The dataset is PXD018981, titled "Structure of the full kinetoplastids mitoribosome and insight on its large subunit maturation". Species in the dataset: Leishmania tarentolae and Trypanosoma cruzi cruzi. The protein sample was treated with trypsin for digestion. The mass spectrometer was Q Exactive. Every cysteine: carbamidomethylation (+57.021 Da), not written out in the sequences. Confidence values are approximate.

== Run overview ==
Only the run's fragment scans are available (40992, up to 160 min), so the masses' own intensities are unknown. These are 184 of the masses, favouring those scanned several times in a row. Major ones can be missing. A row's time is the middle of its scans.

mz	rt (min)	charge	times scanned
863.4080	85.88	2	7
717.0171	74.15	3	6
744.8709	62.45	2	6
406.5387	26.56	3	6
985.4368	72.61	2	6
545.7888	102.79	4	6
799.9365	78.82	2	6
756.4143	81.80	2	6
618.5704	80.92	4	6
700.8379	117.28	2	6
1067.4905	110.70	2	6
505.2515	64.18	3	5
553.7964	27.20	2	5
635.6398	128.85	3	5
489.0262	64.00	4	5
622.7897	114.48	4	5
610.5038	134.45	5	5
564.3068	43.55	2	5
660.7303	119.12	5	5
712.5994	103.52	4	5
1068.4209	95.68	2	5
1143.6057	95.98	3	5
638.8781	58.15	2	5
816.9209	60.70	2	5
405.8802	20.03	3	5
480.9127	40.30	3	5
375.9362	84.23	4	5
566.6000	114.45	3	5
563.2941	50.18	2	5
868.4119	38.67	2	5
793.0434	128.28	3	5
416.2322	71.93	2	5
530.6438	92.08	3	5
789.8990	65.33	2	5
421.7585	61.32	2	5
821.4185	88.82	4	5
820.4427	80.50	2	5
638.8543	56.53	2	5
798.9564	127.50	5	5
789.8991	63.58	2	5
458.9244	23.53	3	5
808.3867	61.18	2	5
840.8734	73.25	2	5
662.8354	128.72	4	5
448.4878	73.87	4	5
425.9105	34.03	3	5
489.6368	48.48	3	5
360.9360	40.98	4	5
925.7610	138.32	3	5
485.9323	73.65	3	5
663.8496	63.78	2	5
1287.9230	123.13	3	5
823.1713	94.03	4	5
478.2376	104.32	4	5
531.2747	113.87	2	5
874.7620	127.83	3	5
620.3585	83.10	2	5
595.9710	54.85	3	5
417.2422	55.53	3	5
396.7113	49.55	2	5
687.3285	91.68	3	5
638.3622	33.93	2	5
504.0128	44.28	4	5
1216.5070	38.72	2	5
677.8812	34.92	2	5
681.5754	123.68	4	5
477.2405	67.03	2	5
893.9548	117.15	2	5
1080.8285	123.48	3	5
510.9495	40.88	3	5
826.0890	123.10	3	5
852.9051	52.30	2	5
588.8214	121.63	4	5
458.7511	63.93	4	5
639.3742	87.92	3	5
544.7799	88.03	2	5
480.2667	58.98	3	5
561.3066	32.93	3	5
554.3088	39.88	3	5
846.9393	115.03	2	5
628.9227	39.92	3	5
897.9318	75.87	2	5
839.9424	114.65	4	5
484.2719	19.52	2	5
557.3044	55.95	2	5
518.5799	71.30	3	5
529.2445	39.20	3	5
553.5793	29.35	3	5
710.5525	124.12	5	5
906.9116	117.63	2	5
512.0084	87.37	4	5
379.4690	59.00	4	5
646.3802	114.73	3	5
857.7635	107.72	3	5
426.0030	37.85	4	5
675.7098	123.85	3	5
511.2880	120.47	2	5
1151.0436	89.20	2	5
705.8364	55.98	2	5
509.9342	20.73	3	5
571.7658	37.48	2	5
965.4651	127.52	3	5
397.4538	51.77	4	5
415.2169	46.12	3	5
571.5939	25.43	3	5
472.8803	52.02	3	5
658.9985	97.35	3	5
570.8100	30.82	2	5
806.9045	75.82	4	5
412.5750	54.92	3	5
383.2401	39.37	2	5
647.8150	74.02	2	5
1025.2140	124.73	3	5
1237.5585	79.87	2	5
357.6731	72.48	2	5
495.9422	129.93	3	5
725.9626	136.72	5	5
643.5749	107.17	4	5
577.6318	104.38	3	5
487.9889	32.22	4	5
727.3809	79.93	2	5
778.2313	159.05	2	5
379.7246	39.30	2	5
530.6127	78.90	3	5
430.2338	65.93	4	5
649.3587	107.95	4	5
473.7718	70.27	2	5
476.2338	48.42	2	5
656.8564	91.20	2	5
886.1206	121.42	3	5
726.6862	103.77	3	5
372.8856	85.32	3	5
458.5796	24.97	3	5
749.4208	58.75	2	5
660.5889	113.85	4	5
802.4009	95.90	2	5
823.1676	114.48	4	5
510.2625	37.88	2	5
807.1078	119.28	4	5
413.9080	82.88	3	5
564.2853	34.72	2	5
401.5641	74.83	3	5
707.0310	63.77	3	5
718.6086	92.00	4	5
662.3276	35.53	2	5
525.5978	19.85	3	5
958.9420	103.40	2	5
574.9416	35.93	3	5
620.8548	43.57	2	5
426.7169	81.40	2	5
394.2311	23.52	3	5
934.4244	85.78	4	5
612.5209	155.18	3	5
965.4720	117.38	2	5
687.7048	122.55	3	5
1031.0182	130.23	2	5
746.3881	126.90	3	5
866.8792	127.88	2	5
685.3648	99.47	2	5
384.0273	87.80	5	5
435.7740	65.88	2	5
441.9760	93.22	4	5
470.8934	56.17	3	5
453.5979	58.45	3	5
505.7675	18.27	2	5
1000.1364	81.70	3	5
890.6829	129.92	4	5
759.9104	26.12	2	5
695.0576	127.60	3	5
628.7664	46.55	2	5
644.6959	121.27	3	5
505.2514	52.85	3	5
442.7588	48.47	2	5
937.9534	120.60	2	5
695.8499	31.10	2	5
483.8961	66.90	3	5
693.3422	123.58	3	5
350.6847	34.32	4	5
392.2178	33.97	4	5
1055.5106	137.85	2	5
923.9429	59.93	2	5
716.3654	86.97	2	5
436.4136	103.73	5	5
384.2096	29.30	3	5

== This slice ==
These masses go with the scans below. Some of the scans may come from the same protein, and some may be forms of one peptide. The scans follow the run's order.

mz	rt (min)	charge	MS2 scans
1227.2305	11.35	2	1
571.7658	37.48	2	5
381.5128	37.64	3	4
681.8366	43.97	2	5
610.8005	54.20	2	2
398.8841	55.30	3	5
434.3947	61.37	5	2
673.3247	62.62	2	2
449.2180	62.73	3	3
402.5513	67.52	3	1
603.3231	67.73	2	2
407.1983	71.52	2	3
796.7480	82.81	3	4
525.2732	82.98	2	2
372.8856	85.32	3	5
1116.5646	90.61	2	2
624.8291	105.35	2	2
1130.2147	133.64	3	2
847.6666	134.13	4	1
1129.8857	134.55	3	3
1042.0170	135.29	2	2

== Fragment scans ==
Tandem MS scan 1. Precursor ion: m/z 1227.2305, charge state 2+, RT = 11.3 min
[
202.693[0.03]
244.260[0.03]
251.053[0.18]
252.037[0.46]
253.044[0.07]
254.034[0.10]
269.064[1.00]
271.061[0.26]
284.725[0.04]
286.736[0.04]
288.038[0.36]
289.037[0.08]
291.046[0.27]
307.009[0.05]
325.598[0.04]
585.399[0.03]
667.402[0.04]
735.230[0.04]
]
Interpretation: no peptide assigned

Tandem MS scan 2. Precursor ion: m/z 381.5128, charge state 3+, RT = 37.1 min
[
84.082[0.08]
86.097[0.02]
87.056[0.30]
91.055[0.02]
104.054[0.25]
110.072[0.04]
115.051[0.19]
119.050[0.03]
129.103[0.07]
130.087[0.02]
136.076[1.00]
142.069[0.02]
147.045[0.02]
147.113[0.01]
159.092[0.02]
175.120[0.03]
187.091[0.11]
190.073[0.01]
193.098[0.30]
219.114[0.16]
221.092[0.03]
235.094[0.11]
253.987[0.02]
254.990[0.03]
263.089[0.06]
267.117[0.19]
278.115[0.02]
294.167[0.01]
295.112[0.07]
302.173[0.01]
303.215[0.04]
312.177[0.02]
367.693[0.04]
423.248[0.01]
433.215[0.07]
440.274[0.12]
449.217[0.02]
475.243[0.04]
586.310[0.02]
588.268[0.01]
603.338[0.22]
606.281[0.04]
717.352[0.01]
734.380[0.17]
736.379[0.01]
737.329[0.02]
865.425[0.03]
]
Interpretation: GGYMMYHRK - 99%
Protein: Uncharacterized protein (C3747_247g25, A0A2V2VP10, Trypanosoma cruzi)
Matched peaks: 136.08 -> immonium Y | 87.06 -> a2 | 193.10 -> internal GY-CO | 104.05 -> immonium M | 603.34 -> y4 | 115.05 -> b2 | 267.12 -> internal YM-CO | 734.38 -> y5 | 440.27 -> y3 | 235.09 -> internal MM-CO | 84.08 -> immonium K-NH3 | 129.10 -> y1-H2O | 295.11 -> internal YM | 433.22 -> y6 2+ | 263.09 -> internal MM | 110.07 -> immonium H | 303.22 -> y2 | 367.69 -> y5 2+ | 865.43 -> y6 | 221.09 -> internal GY | 586.31 -> y4-NH3 | 278.12 -> b3 | 130.09 -> y1-NH3 | 147.11 -> y1 | 302.17 -> y4 2+ | 294.17 -> internal HR | 717.35 -> y5-NH3 | 423.25 -> y3-NH3

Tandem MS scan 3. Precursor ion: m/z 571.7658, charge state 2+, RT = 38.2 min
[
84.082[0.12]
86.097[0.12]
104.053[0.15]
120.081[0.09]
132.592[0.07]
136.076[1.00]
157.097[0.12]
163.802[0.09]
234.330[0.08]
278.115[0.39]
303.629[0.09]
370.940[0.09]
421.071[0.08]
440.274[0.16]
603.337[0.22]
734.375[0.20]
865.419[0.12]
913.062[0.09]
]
Same neutral mass as scan 2, in a different charge state. The peaks in common include scan 2's b3, y3, y4, y5 and y6.
Interpretation: GGYMMYHRK - 99%
Protein: Uncharacterized protein (C3747_247g25, A0A2V2VP10, Trypanosoma cruzi)
Matched peaks: 136.08 -> immonium Y | 278.12 -> b3 | 603.34 -> y4 | 734.38 -> y5 | 440.27 -> y3 | 104.05 -> immonium M | 865.42 -> y6 | 84.08 -> immonium K-NH3

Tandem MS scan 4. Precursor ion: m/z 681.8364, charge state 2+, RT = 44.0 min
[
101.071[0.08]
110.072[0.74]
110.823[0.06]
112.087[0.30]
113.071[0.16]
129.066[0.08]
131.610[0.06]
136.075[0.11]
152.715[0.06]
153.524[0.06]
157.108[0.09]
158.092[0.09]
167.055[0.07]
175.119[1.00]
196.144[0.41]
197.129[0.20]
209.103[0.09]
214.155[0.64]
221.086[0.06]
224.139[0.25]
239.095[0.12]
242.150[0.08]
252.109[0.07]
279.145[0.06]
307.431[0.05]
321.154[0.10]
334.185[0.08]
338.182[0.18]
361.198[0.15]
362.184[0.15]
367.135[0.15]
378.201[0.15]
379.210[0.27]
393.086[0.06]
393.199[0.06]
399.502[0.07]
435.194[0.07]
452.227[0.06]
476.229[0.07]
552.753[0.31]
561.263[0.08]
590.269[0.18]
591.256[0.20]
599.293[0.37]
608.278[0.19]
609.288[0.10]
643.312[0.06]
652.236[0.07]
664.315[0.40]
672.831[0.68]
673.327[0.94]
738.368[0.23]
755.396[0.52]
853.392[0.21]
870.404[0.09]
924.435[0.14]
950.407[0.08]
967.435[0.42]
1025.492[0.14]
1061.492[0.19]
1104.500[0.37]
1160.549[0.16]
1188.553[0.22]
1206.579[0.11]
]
Interpretation: QIHNDRFNYR - 99%
Protein: Uncharacterized protein (C3747_247g25, A0A2V2VP10, Trypanosoma cruzi)
Matched peaks: 175.12 -> y1 | 673.33 -> precursor-NH3 2+ | 110.07 -> immonium H | 672.83 -> precursor-H2O 2+ | 214.16 -> a2 | 755.40 -> y5 | 967.44 -> y7-NH3 | 599.29 -> y4 | 1104.50 -> y8-NH3 | 552.75 -> y8-NH3 2+ | 112.09 -> immonium R-NH3 | 379.21 -> b3 | 224.14 -> b2-H2O | 738.37 -> y5-NH3 | 1188.55 -> b9 | 853.39 -> y6-NH3 | 591.26 -> b5-NH3 | 608.28 -> b5 | 590.27 -> b5-H2O | 338.18 -> y2 | 367.14 -> internal HND | 361.20 -> b3-H2O | 378.20 -> y5 2+ | 362.18 -> b3-NH3 | 1025.49 -> b8 | 136.08 -> immonium Y | 609.29 -> y9-NH3 2+ | 321.15 -> y2-NH3 | 157.11 -> y1-H2O | 158.09 -> y1-NH3 | 242.15 -> b2 | 561.26 -> y8 2+ | 101.07 -> a1 | 435.19 -> y3-NH3 | 252.11 -> internal HN | 476.23 -> b4-NH3 | 452.23 -> y3

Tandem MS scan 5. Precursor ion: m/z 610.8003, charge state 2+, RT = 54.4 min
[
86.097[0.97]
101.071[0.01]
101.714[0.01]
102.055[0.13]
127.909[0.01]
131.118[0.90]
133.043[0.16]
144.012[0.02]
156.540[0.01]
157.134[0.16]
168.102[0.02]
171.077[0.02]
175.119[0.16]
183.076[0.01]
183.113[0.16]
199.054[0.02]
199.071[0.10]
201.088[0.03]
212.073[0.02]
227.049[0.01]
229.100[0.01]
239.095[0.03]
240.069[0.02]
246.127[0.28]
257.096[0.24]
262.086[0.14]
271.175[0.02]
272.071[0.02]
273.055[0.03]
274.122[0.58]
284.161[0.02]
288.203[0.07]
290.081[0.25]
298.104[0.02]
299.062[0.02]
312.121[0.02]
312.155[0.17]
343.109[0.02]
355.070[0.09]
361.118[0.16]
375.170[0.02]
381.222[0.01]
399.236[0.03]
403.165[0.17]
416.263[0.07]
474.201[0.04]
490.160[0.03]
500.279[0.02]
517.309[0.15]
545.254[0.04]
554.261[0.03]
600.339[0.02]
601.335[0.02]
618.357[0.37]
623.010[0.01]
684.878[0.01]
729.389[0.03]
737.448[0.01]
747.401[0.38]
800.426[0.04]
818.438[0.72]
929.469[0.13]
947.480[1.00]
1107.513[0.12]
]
Interpretation: LCEAETTQLR - 99%
Protein: Uncharacterized protein (LtaPh_2108900, A0A640KGJ5)
Matched peaks: 947.48 -> y8 | 86.10 -> immonium L/I | 818.44 -> y7 | 274.12 -> b2 | 747.40 -> y6 | 618.36 -> y5 | 246.13 -> a2 | 290.08 -> internal CE | 403.17 -> b3 | 133.04 -> immonium C(cam) | 175.12 -> y1 | 361.12 -> internal CEA | 517.31 -> y4 | 262.09 -> internal CE-CO | 102.06 -> immonium E | 929.47 -> y8-H2O | 1107.51 -> y9 | 416.26 -> y3 | 288.20 -> y2 | 474.20 -> b4 | 545.25 -> y9-H2O 2+ | 800.43 -> y7-H2O | 554.26 -> y9 2+ | 490.16 -> internal CEAE | 399.24 -> y3-NH3 | 729.39 -> y6-H2O | 201.09 -> internal EA | 272.07 -> internal CE-H2O | 271.18 -> y2-NH3 | 343.11 -> internal CEA-H2O | 500.28 -> y4-NH3 | 601.34 -> y5-NH3 | 375.17 -> a3 | 183.08 -> internal EA-H2O | 101.07 -> immonium Q

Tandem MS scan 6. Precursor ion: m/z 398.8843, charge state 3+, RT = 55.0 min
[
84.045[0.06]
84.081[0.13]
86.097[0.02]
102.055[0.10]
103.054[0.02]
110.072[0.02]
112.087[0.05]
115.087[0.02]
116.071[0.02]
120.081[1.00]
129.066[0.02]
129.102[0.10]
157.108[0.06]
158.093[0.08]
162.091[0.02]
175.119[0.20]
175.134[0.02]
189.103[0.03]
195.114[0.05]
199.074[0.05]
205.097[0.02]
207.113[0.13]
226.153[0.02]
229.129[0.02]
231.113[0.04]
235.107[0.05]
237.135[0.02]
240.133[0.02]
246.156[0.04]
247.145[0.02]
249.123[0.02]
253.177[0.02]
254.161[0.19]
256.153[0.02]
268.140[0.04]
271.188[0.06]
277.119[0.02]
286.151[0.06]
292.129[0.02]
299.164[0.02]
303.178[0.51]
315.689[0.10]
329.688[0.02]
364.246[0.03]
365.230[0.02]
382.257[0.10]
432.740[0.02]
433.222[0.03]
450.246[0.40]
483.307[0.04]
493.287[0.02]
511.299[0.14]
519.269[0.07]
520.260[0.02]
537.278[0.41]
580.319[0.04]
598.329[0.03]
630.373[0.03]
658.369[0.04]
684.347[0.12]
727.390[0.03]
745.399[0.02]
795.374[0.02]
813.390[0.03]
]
Interpretation: RPKEFSFGAR - 99%
Protein: Uncharacterized protein (LtaPh_2108900, A0A640KGJ5)
Matched peaks: 120.08 -> immonium F | 303.18 -> y3 | 537.28 -> y5 | 450.25 -> y4 | 175.12 -> y1 | 254.16 -> b2 | 511.30 -> b4 | 207.11 -> internal FS-CO | 84.08 -> immonium K-NH3 | 684.35 -> y6 | 102.06 -> immonium E | 382.26 -> b3 | 158.09 -> y1-NH3 | 519.27 -> y5-H2O | 157.11 -> y1-H2O | 84.05 -> immonium E-H2O | 286.15 -> y3-NH3 | 112.09 -> immonium R-NH3 | 235.11 -> internal FS | 483.31 -> a4 | 658.37 -> b5 | 246.16 -> y2 | 433.22 -> y4-NH3 | 364.25 -> b3-H2O | 813.39 -> y7 | 630.37 -> a5 | 727.39 -> b6-H2O | 205.10 -> internal FG | 292.13 -> internal SFG | 256.15 -> b4 2+ | 493.29 -> b4-H2O | 745.40 -> b6 | 249.12 -> internal EF-CO | 229.13 -> y2-NH3 | 226.15 -> internal PK | 247.15 -> b4-H2O 2+ | 237.14 -> b2-NH3 | 365.23 -> b3-NH3 | 795.37 -> y7-H2O | 329.69 -> b5 2+ | 277.12 -> internal EF | 129.07 -> internal GA

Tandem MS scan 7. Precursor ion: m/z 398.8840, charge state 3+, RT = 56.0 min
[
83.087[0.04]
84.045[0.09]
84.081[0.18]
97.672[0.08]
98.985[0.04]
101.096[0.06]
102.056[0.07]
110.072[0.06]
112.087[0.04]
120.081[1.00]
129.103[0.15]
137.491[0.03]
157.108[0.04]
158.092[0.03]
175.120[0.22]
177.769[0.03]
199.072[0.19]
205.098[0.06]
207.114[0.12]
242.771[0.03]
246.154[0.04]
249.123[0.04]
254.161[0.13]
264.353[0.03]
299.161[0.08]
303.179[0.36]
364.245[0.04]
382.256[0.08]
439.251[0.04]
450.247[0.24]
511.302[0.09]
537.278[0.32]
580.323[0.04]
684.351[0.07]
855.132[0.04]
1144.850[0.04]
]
The same precursor as scan 6. Recurring here: scan 6's b3, b4, y1, y2, y3, y4, y5 and y6.
Interpretation: RPKEFSFGAR - 99%
Protein: Uncharacterized protein (LtaPh_2108900, A0A640KGJ5)
Matched peaks: 120.08 -> immonium F | 303.18 -> y3 | 537.28 -> y5 | 450.25 -> y4 | 175.12 -> y1 | 84.08 -> immonium K-NH3 | 254.16 -> b2 | 84.05 -> immonium E-H2O | 511.30 -> b4 | 382.26 -> b3 | 684.35 -> y6 | 102.06 -> immonium E | 205.10 -> internal FG | 112.09 -> immonium R-NH3 | 157.11 -> y1-H2O | 364.25 -> b3-H2O | 246.15 -> y2 | 158.09 -> y1-NH3

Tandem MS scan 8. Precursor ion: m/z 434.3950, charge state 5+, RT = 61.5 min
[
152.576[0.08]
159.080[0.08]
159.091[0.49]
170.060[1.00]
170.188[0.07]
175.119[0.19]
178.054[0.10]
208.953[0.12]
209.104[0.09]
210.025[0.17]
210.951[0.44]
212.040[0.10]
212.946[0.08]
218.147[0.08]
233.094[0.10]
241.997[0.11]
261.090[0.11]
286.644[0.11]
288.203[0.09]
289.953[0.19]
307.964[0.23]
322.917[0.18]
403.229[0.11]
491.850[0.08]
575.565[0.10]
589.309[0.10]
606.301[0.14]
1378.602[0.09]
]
Interpretation: unassigned

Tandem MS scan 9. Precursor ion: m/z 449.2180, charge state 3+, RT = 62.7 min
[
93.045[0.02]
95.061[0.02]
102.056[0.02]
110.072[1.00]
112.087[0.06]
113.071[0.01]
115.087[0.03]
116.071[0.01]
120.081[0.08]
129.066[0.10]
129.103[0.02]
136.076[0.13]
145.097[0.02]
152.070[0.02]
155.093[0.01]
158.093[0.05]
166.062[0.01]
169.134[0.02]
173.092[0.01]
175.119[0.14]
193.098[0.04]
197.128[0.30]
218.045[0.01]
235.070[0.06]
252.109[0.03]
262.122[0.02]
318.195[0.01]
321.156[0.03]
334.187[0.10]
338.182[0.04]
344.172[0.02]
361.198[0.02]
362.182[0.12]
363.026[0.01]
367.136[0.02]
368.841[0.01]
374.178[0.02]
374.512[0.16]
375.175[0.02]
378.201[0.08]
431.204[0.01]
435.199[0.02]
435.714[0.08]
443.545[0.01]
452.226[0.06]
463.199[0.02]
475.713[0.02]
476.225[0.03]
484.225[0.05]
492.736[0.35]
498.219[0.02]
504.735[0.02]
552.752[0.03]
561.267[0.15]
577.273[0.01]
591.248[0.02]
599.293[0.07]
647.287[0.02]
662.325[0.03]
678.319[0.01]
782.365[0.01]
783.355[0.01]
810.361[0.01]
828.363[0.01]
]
Compared with scan 4, the neutral mass is about 17.03 Da lighter. Shared peaks include scan 4's y1, y2, y3, y4, y5 2+ and y8 2+. Moved by the same mass: scan 4's b3 to 362.18, b5 to 591.25.
Interpretation: (pyro)-QIHNDRFNYR - 99%
Protein: Uncharacterized protein (C3747_247g25, A0A2V2VP10, Trypanosoma cruzi)
Matched peaks: 110.07 -> immonium H | 492.74 -> y7 2+ | 197.13 -> a2 | 374.51 -> y8 3+ | 561.27 -> y8 2+ | 175.12 -> y1 | 136.08 -> immonium Y | 362.18 -> b3 | 334.19 -> a3 | 378.20 -> y5 2+ | 120.08 -> immonium F | 435.71 -> y6 2+ | 599.29 -> y4 | 452.23 -> y3 | 112.09 -> immonium R-NH3 | 158.09 -> y1-NH3 | 484.23 -> y7-NH3 2+ | 338.18 -> y2 | 252.11 -> internal HN | 476.23 -> b4 | 552.75 -> y8-NH3 2+ | 321.16 -> y2-NH3 | 435.20 -> y3-NH3 | 591.25 -> b5 | 374.18 -> b6 2+ | 367.14 -> internal HND | 504.74 -> b8 2+ | 344.17 -> b3-H2O | 443.55 -> precursor-NH3 3+

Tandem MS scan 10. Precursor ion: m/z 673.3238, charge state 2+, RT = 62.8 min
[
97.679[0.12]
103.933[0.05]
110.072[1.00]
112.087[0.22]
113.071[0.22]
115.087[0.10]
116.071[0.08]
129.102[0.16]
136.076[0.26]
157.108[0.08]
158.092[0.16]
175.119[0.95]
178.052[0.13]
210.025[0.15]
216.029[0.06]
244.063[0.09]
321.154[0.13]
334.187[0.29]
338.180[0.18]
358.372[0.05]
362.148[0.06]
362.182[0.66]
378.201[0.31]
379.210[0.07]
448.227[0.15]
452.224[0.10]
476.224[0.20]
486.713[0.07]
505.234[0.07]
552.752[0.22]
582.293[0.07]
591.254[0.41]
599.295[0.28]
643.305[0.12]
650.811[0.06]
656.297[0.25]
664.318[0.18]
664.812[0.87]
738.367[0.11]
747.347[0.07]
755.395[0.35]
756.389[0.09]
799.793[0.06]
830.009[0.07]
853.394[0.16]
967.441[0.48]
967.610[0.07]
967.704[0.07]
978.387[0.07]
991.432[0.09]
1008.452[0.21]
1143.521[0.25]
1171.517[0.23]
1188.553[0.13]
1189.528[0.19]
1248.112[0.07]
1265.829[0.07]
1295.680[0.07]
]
The same neutral mass as scan 9, at another charge and at about the same time. Shared peaks include scan 9's b3, b4, b5, y1, y2, y3, y4 and y5 2+.
Interpretation: (pyro)-QIHNDRFNYR - 99%
Protein: Uncharacterized protein (C3747_247g25, A0A2V2VP10, Trypanosoma cruzi)
Matched peaks: 110.07 -> immonium H | 175.12 -> y1 | 664.81 -> precursor-NH3 2+ | 362.18 -> b3 | 967.44 -> y7-NH3 | 591.25 -> b5 | 755.40 -> y5 | 378.20 -> y5 2+ | 334.19 -> a3 | 599.30 -> y4 | 136.08 -> immonium Y | 1171.52 -> b9 | 552.75 -> y8-NH3 2+ | 112.09 -> immonium R-NH3 | 1008.45 -> b8 | 476.22 -> b4 | 664.32 -> precursor-H2O 2+ | 338.18 -> y2 | 853.39 -> y6-NH3 | 158.09 -> y1-NH3 | 448.23 -> a4 | 321.15 -> y2-NH3 | 738.37 -> y5-NH3 | 452.22 -> y3 | 991.43 -> b8-NH3 | 157.11 -> y1-H2O | 747.35 -> b6

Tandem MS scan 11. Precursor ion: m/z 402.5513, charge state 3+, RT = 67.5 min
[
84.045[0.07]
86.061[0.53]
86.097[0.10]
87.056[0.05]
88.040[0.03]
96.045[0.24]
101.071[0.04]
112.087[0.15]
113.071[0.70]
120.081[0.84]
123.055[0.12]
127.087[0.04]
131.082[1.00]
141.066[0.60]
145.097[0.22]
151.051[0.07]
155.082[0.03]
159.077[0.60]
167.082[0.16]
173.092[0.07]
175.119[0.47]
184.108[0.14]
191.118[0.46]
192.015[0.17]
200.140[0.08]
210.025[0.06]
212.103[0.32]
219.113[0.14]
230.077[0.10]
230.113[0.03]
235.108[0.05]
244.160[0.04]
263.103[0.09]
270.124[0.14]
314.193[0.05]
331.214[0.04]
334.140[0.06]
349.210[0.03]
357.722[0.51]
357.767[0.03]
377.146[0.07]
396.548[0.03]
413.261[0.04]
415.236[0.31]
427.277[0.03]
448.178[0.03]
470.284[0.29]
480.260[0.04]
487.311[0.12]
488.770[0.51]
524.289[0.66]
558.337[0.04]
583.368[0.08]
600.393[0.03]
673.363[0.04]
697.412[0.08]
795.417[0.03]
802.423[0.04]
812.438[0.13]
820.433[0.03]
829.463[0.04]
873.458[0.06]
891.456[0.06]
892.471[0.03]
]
Interpretation: GTAFDNLGVRR - 99%
Protein: Uncharacterized protein (LtaPh_2108900, A0A640KGJ5)
Matched peaks: 131.08 -> a2 | 120.08 -> immonium F | 524.29 -> y9 2+ | 159.08 -> b2 | 141.07 -> b2-H2O | 357.72 -> y6 2+ | 488.77 -> y8 2+ | 175.12 -> y1 | 191.12 -> internal AF-CO | 212.10 -> b3-H2O | 415.24 -> y7 2+ | 470.28 -> y4-NH3 | 145.10 -> internal TA-CO | 112.09 -> immonium R-NH3 | 219.11 -> internal AF | 812.44 -> y7-NH3 | 487.31 -> y4 | 230.08 -> internal DN | 86.10 -> immonium L/I | 263.10 -> internal FD | 697.41 -> y6-NH3 | 583.37 -> y5-NH3 | 173.09 -> internal TA | 377.15 -> internal FDN | 334.14 -> internal AFD | 314.19 -> y2-NH3 | 235.11 -> internal FD-CO | 87.06 -> immonium N | 413.26 -> y3-NH3 | 829.46 -> y7 | 244.16 -> y4 2+ | 480.26 -> y8-NH3 2+ | 88.04 -> immonium D | 600.39 -> y5 | 155.08 -> internal TA-H2O | 349.21 -> y6-NH3 2+ | 230.11 -> b3 | 396.55 -> precursor-H2O 3+

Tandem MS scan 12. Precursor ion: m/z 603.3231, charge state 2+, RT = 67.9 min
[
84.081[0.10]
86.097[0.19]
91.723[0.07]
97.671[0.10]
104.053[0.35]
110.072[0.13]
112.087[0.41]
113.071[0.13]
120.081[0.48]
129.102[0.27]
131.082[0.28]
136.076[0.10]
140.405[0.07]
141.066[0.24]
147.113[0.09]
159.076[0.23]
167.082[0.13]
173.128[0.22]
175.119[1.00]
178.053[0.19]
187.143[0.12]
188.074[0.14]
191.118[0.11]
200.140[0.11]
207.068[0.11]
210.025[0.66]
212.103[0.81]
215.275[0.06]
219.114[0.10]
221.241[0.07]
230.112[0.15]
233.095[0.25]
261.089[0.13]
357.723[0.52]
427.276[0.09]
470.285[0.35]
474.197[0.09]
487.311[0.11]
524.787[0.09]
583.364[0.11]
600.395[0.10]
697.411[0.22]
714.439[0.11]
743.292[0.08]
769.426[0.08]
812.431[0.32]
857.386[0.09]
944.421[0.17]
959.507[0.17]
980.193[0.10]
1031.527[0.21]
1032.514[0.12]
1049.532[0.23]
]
The same neutral mass as scan 11, at another charge and at about the same time. The peaks in common include scan 11's b2, b3, y1, y4, y5 and y6 2+.
Interpretation: GTAFDNLGVRR - 99%
Protein: Uncharacterized protein (LtaPh_2108900, A0A640KGJ5)
Matched peaks: 175.12 -> y1 | 212.10 -> b3-H2O | 357.72 -> y6 2+ | 120.08 -> immonium F | 112.09 -> immonium R-NH3 | 470.29 -> y4-NH3 | 812.43 -> y7-NH3 | 131.08 -> a2 | 141.07 -> b2-H2O | 159.08 -> b2 | 697.41 -> y6-NH3 | 1031.53 -> b10 | 86.10 -> immonium L/I | 959.51 -> y8-NH3 | 230.11 -> b3 | 714.44 -> y6 | 583.36 -> y5-NH3 | 191.12 -> internal AF-CO | 487.31 -> y4 | 600.40 -> y5 | 219.11 -> internal AF | 474.20 -> b5-H2O

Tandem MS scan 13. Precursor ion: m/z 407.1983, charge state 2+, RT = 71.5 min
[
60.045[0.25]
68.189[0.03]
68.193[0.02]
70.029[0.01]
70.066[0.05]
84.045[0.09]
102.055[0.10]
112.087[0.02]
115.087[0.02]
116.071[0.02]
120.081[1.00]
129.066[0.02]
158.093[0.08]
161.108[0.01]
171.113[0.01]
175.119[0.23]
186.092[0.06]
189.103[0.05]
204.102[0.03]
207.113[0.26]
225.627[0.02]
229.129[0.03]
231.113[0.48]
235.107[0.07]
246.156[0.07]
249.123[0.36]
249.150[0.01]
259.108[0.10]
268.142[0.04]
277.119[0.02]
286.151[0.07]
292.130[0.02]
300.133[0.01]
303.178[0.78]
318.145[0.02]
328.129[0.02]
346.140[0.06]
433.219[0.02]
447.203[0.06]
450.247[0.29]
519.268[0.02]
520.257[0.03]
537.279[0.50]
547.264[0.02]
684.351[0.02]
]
Relative to scan 7, the neutral mass is about 381.25 Da lighter. Recurring here: that scan's y1, y2, y3, y4, y5 and y6.
Interpretation: EFSFGAR - 99%
Protein: Uncharacterized protein (LtaPh_2108900, A0A640KGJ5)
Matched peaks: 120.08 -> immonium F | 303.18 -> y3 | 537.28 -> y5 | 249.12 -> a2 | 450.25 -> y4 | 207.11 -> internal FS-CO | 60.05 -> immonium S | 175.12 -> y1 | 259.11 -> b2-H2O | 102.06 -> a1 | 84.05 -> immonium E-H2O | 158.09 -> y1-NH3 | 246.16 -> y2 | 235.11 -> internal FS | 286.15 -> y3-NH3 | 346.14 -> b3-H2O | 229.13 -> y2-NH3 | 520.26 -> y5-NH3 | 292.13 -> internal SFG | 519.27 -> y5-H2O | 225.63 -> y4 2+ | 433.22 -> y4-NH3 | 277.12 -> b2 | 129.07 -> internal GA | 684.35 -> y6 | 112.09 -> immonium R-NH3

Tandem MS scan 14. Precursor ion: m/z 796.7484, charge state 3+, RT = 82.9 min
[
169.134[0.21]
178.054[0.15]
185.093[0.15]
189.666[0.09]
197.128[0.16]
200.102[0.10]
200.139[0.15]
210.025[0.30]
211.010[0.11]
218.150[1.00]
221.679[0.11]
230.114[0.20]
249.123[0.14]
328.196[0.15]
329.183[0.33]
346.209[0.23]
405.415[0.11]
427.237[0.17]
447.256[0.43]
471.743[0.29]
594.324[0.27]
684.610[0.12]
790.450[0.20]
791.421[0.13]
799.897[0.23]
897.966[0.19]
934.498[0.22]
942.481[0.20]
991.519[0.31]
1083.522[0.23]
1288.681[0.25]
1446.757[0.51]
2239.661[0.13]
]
Interpretation: RSERGQIDSAPSLGGSPVFTQAK - 90%
Protein: Uncharacterized protein (LtaPh_2108900, A0A640KGJ5)
Matched peaks: 218.15 -> y2 | 1446.76 -> y15 | 447.26 -> y4 | 329.18 -> y3-NH3 | 991.52 -> y10 | 471.74 -> b8 2+ | 594.32 -> y5 | 1288.68 -> y13 | 799.90 -> b16 2+ | 1083.52 -> b10-NH3 | 346.21 -> y3 | 934.50 -> y9 | 169.13 -> internal PV-CO | 790.45 -> y7 | 230.11 -> internal TQ | 942.48 -> b8 | 897.97 -> b18 2+ | 197.13 -> internal PV | 328.20 -> y3-H2O | 200.14 -> y2-H2O | 185.09 -> internal PS | 249.12 -> internal FT | 200.10 -> internal QA

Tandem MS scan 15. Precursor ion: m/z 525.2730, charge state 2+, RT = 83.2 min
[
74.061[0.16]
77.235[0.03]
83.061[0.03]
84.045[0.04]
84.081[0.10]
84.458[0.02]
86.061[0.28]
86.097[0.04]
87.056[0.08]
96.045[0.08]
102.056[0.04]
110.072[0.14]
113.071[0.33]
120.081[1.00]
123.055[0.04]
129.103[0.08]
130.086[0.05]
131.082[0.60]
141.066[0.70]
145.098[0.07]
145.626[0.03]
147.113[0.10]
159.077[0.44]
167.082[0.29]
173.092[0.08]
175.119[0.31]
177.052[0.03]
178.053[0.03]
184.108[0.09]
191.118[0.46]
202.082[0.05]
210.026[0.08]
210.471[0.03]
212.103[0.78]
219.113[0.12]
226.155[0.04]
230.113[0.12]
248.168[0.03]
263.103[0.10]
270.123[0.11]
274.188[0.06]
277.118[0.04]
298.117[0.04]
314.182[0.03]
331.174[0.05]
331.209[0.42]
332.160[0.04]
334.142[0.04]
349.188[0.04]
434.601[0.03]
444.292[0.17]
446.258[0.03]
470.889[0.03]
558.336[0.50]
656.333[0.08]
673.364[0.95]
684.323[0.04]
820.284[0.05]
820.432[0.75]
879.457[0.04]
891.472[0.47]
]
Relative to scan 12, the neutral mass is about 156.10 Da lighter. Shared peaks include that scan's b2, b3 and y1. Shifted by that mass: scan 12's y4 to 331.21 (y3 here), y5 to 444.29 (y4 here), y6 to 558.34 (y5 here).
Interpretation: GTAFDNLGVR - 99%
Protein: Uncharacterized protein (LtaPh_2108900, A0A640KGJ5)
Matched peaks: 120.08 -> immonium F | 673.36 -> y6 | 212.10 -> b3-H2O | 820.43 -> y7 | 141.07 -> b2-H2O | 131.08 -> a2 | 558.34 -> y5 | 891.47 -> y8 | 191.12 -> internal AF-CO | 159.08 -> b2 | 331.21 -> y3 | 175.12 -> y1 | 444.29 -> y4 | 74.06 -> immonium T | 219.11 -> internal AF | 230.11 -> b3 | 263.10 -> internal FD | 656.33 -> y6-NH3 | 87.06 -> immonium N | 173.09 -> internal TA | 145.10 -> internal TA-CO | 274.19 -> y2 | 86.10 -> immonium L/I | 334.14 -> internal AFD | 314.18 -> y3-NH3

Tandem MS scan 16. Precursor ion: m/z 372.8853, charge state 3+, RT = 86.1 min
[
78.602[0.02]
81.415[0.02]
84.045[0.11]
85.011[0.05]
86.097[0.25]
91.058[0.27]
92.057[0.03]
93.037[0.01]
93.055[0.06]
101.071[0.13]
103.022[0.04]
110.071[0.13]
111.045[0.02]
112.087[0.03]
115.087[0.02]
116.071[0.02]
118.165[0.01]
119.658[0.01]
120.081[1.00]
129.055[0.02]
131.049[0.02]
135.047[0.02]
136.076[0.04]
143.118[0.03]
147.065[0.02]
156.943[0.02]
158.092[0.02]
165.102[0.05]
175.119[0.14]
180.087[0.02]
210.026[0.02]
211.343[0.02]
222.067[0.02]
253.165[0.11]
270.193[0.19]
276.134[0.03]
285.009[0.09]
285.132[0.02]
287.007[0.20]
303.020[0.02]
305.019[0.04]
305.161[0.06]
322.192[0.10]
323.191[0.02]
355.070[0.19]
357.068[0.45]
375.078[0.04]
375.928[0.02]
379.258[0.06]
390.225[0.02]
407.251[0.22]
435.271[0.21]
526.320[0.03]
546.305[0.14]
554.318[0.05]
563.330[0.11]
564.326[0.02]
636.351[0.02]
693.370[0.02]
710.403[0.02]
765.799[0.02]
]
Interpretation: LRHFQLFR - 99%
Protein: Uncharacterized protein (C3747_247g25, A0A2V2VP10, Trypanosoma cruzi)
Matched peaks: 120.08 -> immonium F | 86.10 -> immonium L/I | 407.25 -> b3 | 435.27 -> y3 | 270.19 -> b2 | 175.12 -> y1 | 546.31 -> y4-NH3 | 110.07 -> immonium H | 101.07 -> immonium Q | 563.33 -> y4 | 253.17 -> b2-NH3 | 84.05 -> immonium Q-NH3 | 305.16 -> y2-NH3 | 379.26 -> a3 | 554.32 -> b4 | 112.09 -> immonium R-NH3 | 276.13 -> internal FQ | 710.40 -> y5 | 158.09 -> y1-NH3 | 390.23 -> b3-NH3 | 693.37 -> y5-NH3

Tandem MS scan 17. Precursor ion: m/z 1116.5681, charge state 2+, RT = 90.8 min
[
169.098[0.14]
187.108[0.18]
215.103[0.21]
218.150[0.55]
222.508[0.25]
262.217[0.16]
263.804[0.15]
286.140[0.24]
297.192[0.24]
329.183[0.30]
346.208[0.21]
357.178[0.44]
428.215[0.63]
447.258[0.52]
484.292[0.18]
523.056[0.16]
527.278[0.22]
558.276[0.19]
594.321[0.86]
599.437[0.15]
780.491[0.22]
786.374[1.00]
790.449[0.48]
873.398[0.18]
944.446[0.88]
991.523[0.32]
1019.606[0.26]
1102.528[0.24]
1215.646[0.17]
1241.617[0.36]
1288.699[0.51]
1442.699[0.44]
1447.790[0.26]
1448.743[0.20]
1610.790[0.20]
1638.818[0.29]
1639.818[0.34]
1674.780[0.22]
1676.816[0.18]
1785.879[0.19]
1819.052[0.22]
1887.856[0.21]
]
Against scan 14, the neutral mass is about 156.10 Da lighter. Shared peaks include scan 14's y2, y3, y4, y5, y7, y10 and y13. Shifted by that mass: scan 14's b8 to 786.37 (b7 here).
Interpretation: SERGQIDSAPSLGGSPVFTQAK - 90%
Protein: Uncharacterized protein (LtaPh_2108900, A0A640KGJ5)
Matched peaks: 786.37 -> b7 | 944.45 -> b9 | 594.32 -> y5 | 218.15 -> y2 | 447.26 -> y4 | 1288.70 -> y13 | 790.45 -> y7 | 1442.70 -> b15 | 357.18 -> internal QID | 1241.62 -> b12 | 1639.82 -> b17 13C | 991.52 -> y10 | 329.18 -> y3-NH3 | 1638.82 -> b17 | 346.21 -> y3 | 1785.88 -> b18 | 873.40 -> b8 | 169.10 -> internal AP

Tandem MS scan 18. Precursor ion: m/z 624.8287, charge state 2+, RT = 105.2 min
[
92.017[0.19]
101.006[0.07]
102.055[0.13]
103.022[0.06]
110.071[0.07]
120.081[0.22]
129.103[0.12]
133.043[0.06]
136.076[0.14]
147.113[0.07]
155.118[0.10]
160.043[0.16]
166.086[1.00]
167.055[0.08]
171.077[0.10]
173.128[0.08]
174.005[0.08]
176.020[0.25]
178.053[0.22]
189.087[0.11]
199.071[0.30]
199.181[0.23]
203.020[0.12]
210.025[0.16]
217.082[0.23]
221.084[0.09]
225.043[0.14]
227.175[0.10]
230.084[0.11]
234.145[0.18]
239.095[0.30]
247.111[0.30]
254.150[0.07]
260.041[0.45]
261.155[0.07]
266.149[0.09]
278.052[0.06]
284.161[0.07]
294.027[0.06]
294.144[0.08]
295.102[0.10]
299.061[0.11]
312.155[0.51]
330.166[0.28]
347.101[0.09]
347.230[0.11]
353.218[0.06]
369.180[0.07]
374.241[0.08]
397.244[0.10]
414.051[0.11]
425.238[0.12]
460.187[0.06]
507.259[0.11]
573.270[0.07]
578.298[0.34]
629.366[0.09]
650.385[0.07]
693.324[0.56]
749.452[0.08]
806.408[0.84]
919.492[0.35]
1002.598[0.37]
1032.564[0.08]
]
Interpretation: ESLLLDACLSK - 99%
Protein: Uncharacterized protein (LtaPh_2108900, A0A640KGJ5)
Matched peaks: 806.41 -> y7 | 693.32 -> y6 | 312.16 -> b3-H2O | 919.49 -> y8 | 578.30 -> y5 | 199.07 -> b2-H2O | 330.17 -> b3 | 217.08 -> b2 | 234.15 -> y2 | 102.06 -> a1 | 425.24 -> b4-H2O | 129.10 -> y1-H2O | 507.26 -> y4 | 347.23 -> y3 | 189.09 -> a2 | 347.10 -> internal DAC | 147.11 -> y1 | 133.04 -> immonium C(cam) | 460.19 -> internal LDAC
Further peaks fit a co-eluting peptide: VM(ox)PGVVYLIGGK, 2+, precursor 624.85. Ions: 247.11 -> b2 | 261.16 -> y3 | 374.24 -> y4 | 650.39 -> y6 | 749.45 -> y7 | 1002.60 -> y10

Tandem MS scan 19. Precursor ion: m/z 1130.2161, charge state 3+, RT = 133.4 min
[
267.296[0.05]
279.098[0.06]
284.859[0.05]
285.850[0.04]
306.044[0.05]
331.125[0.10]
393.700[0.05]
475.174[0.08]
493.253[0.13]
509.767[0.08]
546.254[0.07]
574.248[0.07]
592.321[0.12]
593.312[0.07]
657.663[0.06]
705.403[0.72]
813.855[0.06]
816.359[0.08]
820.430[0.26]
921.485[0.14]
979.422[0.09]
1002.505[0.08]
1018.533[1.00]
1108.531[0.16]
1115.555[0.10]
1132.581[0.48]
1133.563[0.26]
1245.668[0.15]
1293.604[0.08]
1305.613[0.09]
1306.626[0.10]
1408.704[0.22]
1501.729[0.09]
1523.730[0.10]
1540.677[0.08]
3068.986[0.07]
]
Interpretation: TNDSGVNQYGLRPVNSYDYLNPTN(deam)LVNFGR - 99%
Protein: Uncharacterized protein (LtaPh_2108900, A0A640KGJ5)
Matched peaks: 1018.53 -> y9 | 705.40 -> y6 | 1132.58 -> y10 | 820.43 -> y7 | 1408.70 -> y12 | 1245.67 -> y11 | 921.49 -> y8 | 493.25 -> y4 | 592.32 -> y5 | 331.13 -> b3 | 1115.56 -> y10-NH3 | 1306.63 -> b12 13C | 1523.73 -> y13 | 979.42 -> b9 | 1501.73 -> b14 | 1305.61 -> b12 | 816.36 -> b8 | 475.17 -> b5 | 509.77 -> y9 2+ | 546.25 -> a6 | 574.25 -> b6 | 279.10 -> internal YD

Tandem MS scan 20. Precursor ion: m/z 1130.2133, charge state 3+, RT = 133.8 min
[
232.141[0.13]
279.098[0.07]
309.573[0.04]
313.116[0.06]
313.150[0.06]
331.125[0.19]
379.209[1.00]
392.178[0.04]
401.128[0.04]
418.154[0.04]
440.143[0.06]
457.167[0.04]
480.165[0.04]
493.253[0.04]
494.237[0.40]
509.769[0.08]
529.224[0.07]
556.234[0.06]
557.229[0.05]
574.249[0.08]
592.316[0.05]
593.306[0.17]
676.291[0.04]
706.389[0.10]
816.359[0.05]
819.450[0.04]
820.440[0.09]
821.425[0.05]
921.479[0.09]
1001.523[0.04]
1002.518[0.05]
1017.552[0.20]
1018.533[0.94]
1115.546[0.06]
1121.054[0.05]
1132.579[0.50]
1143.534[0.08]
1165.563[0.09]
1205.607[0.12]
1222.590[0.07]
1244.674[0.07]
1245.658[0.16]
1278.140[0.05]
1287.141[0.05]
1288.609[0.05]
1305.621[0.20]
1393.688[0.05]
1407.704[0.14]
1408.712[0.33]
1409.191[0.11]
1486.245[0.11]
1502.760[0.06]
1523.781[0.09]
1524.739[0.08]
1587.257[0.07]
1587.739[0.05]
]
Same precursor as scan 19 and at about the same time. A modification may sit on another residue here, which would move the fragments between the two sites. Shared peaks include that scan's b12, y7, y8, y9, y9 2+, y10, y11 and y12.
Interpretation: TNDSGVNQYGLRPVNSYDYLNPTNLVN(deam)FGR - 98%
Protein: Uncharacterized protein (LtaPh_2108900, A0A640KGJ5)
Matched peaks: 379.21 -> y3 | 1018.53 -> y9 | 1132.58 -> y10 | 494.24 -> y4 | 1408.71 -> y12 | 1305.62 -> b12 | 331.13 -> b3 | 593.31 -> y5 | 1245.66 -> y11 | 232.14 -> y2 | 1205.61 -> y21 2+ | 1486.25 -> y26 2+ | 706.39 -> y6 | 820.44 -> y7 | 921.48 -> y8 | 509.77 -> y9 2+ | 574.25 -> b6 | 279.10 -> internal YD | 1587.26 -> y28 2+ | 556.23 -> b6-H2O | 1115.55 -> y10-NH3 | 313.12 -> b3-H2O | 313.15 -> internal NPT | 1278.14 -> y22-H2O 2+ | 1287.14 -> y22 2+ | 816.36 -> b8 | 676.29 -> internal PVNSYD | 401.13 -> b4-NH3 | 418.15 -> b4 | 457.17 -> b5-H2O

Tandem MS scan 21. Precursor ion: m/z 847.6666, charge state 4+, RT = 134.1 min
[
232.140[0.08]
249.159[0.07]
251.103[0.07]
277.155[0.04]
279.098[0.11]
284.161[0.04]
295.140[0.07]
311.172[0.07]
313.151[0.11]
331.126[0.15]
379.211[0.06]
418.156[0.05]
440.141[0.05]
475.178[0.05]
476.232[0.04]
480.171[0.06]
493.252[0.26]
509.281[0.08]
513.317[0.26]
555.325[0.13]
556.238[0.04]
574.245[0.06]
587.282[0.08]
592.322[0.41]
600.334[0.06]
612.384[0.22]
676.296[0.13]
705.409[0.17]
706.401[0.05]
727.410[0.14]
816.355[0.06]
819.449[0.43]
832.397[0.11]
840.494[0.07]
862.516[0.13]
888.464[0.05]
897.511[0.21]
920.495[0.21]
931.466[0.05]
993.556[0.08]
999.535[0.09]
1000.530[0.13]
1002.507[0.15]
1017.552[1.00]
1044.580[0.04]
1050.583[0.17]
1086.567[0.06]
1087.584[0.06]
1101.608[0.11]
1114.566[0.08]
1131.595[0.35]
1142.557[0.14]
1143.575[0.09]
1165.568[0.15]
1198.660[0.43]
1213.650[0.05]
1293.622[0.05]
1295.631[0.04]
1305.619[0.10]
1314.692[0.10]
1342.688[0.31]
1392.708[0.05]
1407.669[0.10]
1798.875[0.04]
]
Compared with scan 20, the neutral mass is about 0.98 Da lighter. The peaks in common include that scan's b3, b4, b6, b8, b12, y2 and y3. Moved by the same mass: scan 20's y4 to 493.25, y5 to 592.32, y6 to 705.41, y7 to 819.45, y8 to 920.50.
Interpretation: TNDSGVNQYGLRPVNSYDYLNPTNLVNFGR - 99%
Protein: Uncharacterized protein (LtaPh_2108900, A0A640KGJ5)
Matched peaks: 1017.55 -> y9 | 819.45 -> y7 | 592.32 -> y5 | 1131.60 -> y10 | 493.25 -> y4 | 920.50 -> y8 | 705.41 -> y6 | 331.13 -> b3 | 676.30 -> internal PVNSYD | 1000.53 -> y9-NH3 | 313.15 -> internal NPT | 279.10 -> internal YD | 1305.62 -> b12 | 999.54 -> y9-H2O | 509.28 -> y9 2+ | 232.14 -> y2 | 1114.57 -> y10-NH3 | 249.16 -> internal YL-CO | 311.17 -> internal PVN | 251.10 -> internal SY | 295.14 -> internal NPT-H2O | 480.17 -> internal NSYD | 574.25 -> b6 | 816.36 -> b8 | 379.21 -> y3 | 418.16 -> b4 | 475.18 -> b5 | 277.16 -> internal YL | 556.24 -> b6-H2O | 476.23 -> y4-NH3
Further peaks fit a co-eluting peptide: RPSLTPPLMGYEPGFGLDVPQLR, 3+, precursor 847.45. Ions: 513.32 -> y4 | 555.33 -> b5 | 612.38 -> y5 | 727.41 -> y6 | 840.49 -> y7 | 862.52 -> b8 | 897.51 -> y8 | 993.56 -> b9 | 1044.58 -> y9 | 1050.58 -> b10 | 1101.61 -> y10 | 1198.66 -> y11 | 1213.65 -> b11 | 1342.69 -> b12

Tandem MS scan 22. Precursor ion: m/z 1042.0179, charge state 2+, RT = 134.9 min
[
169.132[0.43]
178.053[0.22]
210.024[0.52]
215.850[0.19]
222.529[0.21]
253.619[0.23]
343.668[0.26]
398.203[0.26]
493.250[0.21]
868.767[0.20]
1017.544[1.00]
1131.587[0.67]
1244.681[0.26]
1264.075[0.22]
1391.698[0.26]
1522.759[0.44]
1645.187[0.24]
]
Compared with scan 21, this peptide measures about 1304.62 Da lighter. Shared peaks include scan 21's y4, y9 and y10.
Interpretation: PVNSYDYLNPTNLVNFGR - 90%
Protein: Uncharacterized protein (LtaPh_2108900, A0A640KGJ5)
Matched peaks: 1017.54 -> y9 | 1131.59 -> y10 | 1522.76 -> y13 | 169.13 -> a2 | 1244.68 -> y11 | 398.20 -> b4 | 493.25 -> y4

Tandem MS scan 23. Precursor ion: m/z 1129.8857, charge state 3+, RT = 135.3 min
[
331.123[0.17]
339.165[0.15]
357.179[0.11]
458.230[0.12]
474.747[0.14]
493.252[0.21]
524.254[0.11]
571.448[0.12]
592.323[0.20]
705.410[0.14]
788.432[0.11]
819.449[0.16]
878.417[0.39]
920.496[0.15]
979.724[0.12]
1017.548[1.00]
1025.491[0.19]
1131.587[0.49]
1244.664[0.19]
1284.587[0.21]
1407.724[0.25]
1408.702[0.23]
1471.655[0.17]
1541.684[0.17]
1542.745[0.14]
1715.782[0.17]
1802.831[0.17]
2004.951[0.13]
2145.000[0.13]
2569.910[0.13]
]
Same neutral mass as scan 21, at another charge. The peaks in common include that scan's b3, y4, y5, y6, y7, y8, y9 and y10.
Interpretation: TNDSGVNQYGLRPVNSYDYLNPTNLVNFGR - 90%
Protein: Uncharacterized protein (LtaPh_2108900, A0A640KGJ5)
Matched peaks: 1017.55 -> y9 | 1131.59 -> y10 | 878.42 -> y15-NH3 2+ | 1407.72 -> y12 | 493.25 -> y4 | 592.32 -> y5 | 1244.66 -> y11 | 331.12 -> b3 | 819.45 -> y7 | 920.50 -> y8 | 705.41 -> y6

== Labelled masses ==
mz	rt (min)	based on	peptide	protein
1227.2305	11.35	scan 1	no label	-
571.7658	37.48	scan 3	GGYMMYHRK	Uncharacterized protein (A0A2V2VP10)
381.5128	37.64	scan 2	GGYMMYHRK	Uncharacterized protein (A0A2V2VP10)
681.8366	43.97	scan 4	QIHNDRFNYR	Uncharacterized protein (A0A2V2VP10)
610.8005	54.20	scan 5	LCEAETTQLR	Uncharacterized protein (A0A640KGJ5)
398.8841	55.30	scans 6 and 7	RPKEFSFGAR	Uncharacterized protein (A0A640KGJ5)
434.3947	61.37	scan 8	no label	-
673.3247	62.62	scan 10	(pyro)-QIHNDRFNYR	Uncharacterized protein (A0A2V2VP10)
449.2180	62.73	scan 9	(pyro)-QIHNDRFNYR	Uncharacterized protein (A0A2V2VP10)
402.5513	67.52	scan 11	GTAFDNLGVRR	Uncharacterized protein (A0A640KGJ5)
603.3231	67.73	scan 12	GTAFDNLGVRR	Uncharacterized protein (A0A640KGJ5)
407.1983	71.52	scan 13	EFSFGAR	Uncharacterized protein (A0A640KGJ5)
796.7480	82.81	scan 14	RSERGQIDSAPSLGGSPVFTQAK	Uncharacterized protein (A0A640KGJ5)
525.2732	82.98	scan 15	GTAFDNLGVR	Uncharacterized protein (A0A640KGJ5)
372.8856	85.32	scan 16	LRHFQLFR	Uncharacterized protein (A0A2V2VP10)
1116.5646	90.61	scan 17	SERGQIDSAPSLGGSPVFTQAK	Uncharacterized protein (A0A640KGJ5)
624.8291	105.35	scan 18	ESLLLDACLSK	Uncharacterized protein (A0A640KGJ5)
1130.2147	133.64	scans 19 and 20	TNDSGVNQYGLRPVNSYDYLNPTN(deam)LVNFGR	Uncharacterized protein (A0A640KGJ5)
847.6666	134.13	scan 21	TNDSGVNQYGLRPVNSYDYLNPTNLVNFGR	Uncharacterized protein (A0A640KGJ5)
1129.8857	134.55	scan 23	TNDSGVNQYGLRPVNSYDYLNPTNLVNFGR	Uncharacterized protein (A0A640KGJ5)
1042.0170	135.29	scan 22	PVNSYDYLNPTNLVNFGR	Uncharacterized protein (A0A640KGJ5)

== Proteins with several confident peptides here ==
- Scans 2, 3, 4, 9, 10 and 16: 3 peptides of Uncharacterized protein (C3747_247g25, A0A2V2VP10, Trypanosoma cruzi). These scans cover residues 10-18, 70-77 and 180-189 of its 193 residues.
- Scans 5, 6, 7, 11, 12, 13, 14, 15, 17, 18, 19, 20, 21, 22 and 23: 10 peptides of Uncharacterized protein (LtaPh_2108900, A0A640KGJ5). These scans cover residues 21-83, 95-104, 117-127 and 188-197 of its 214 residues.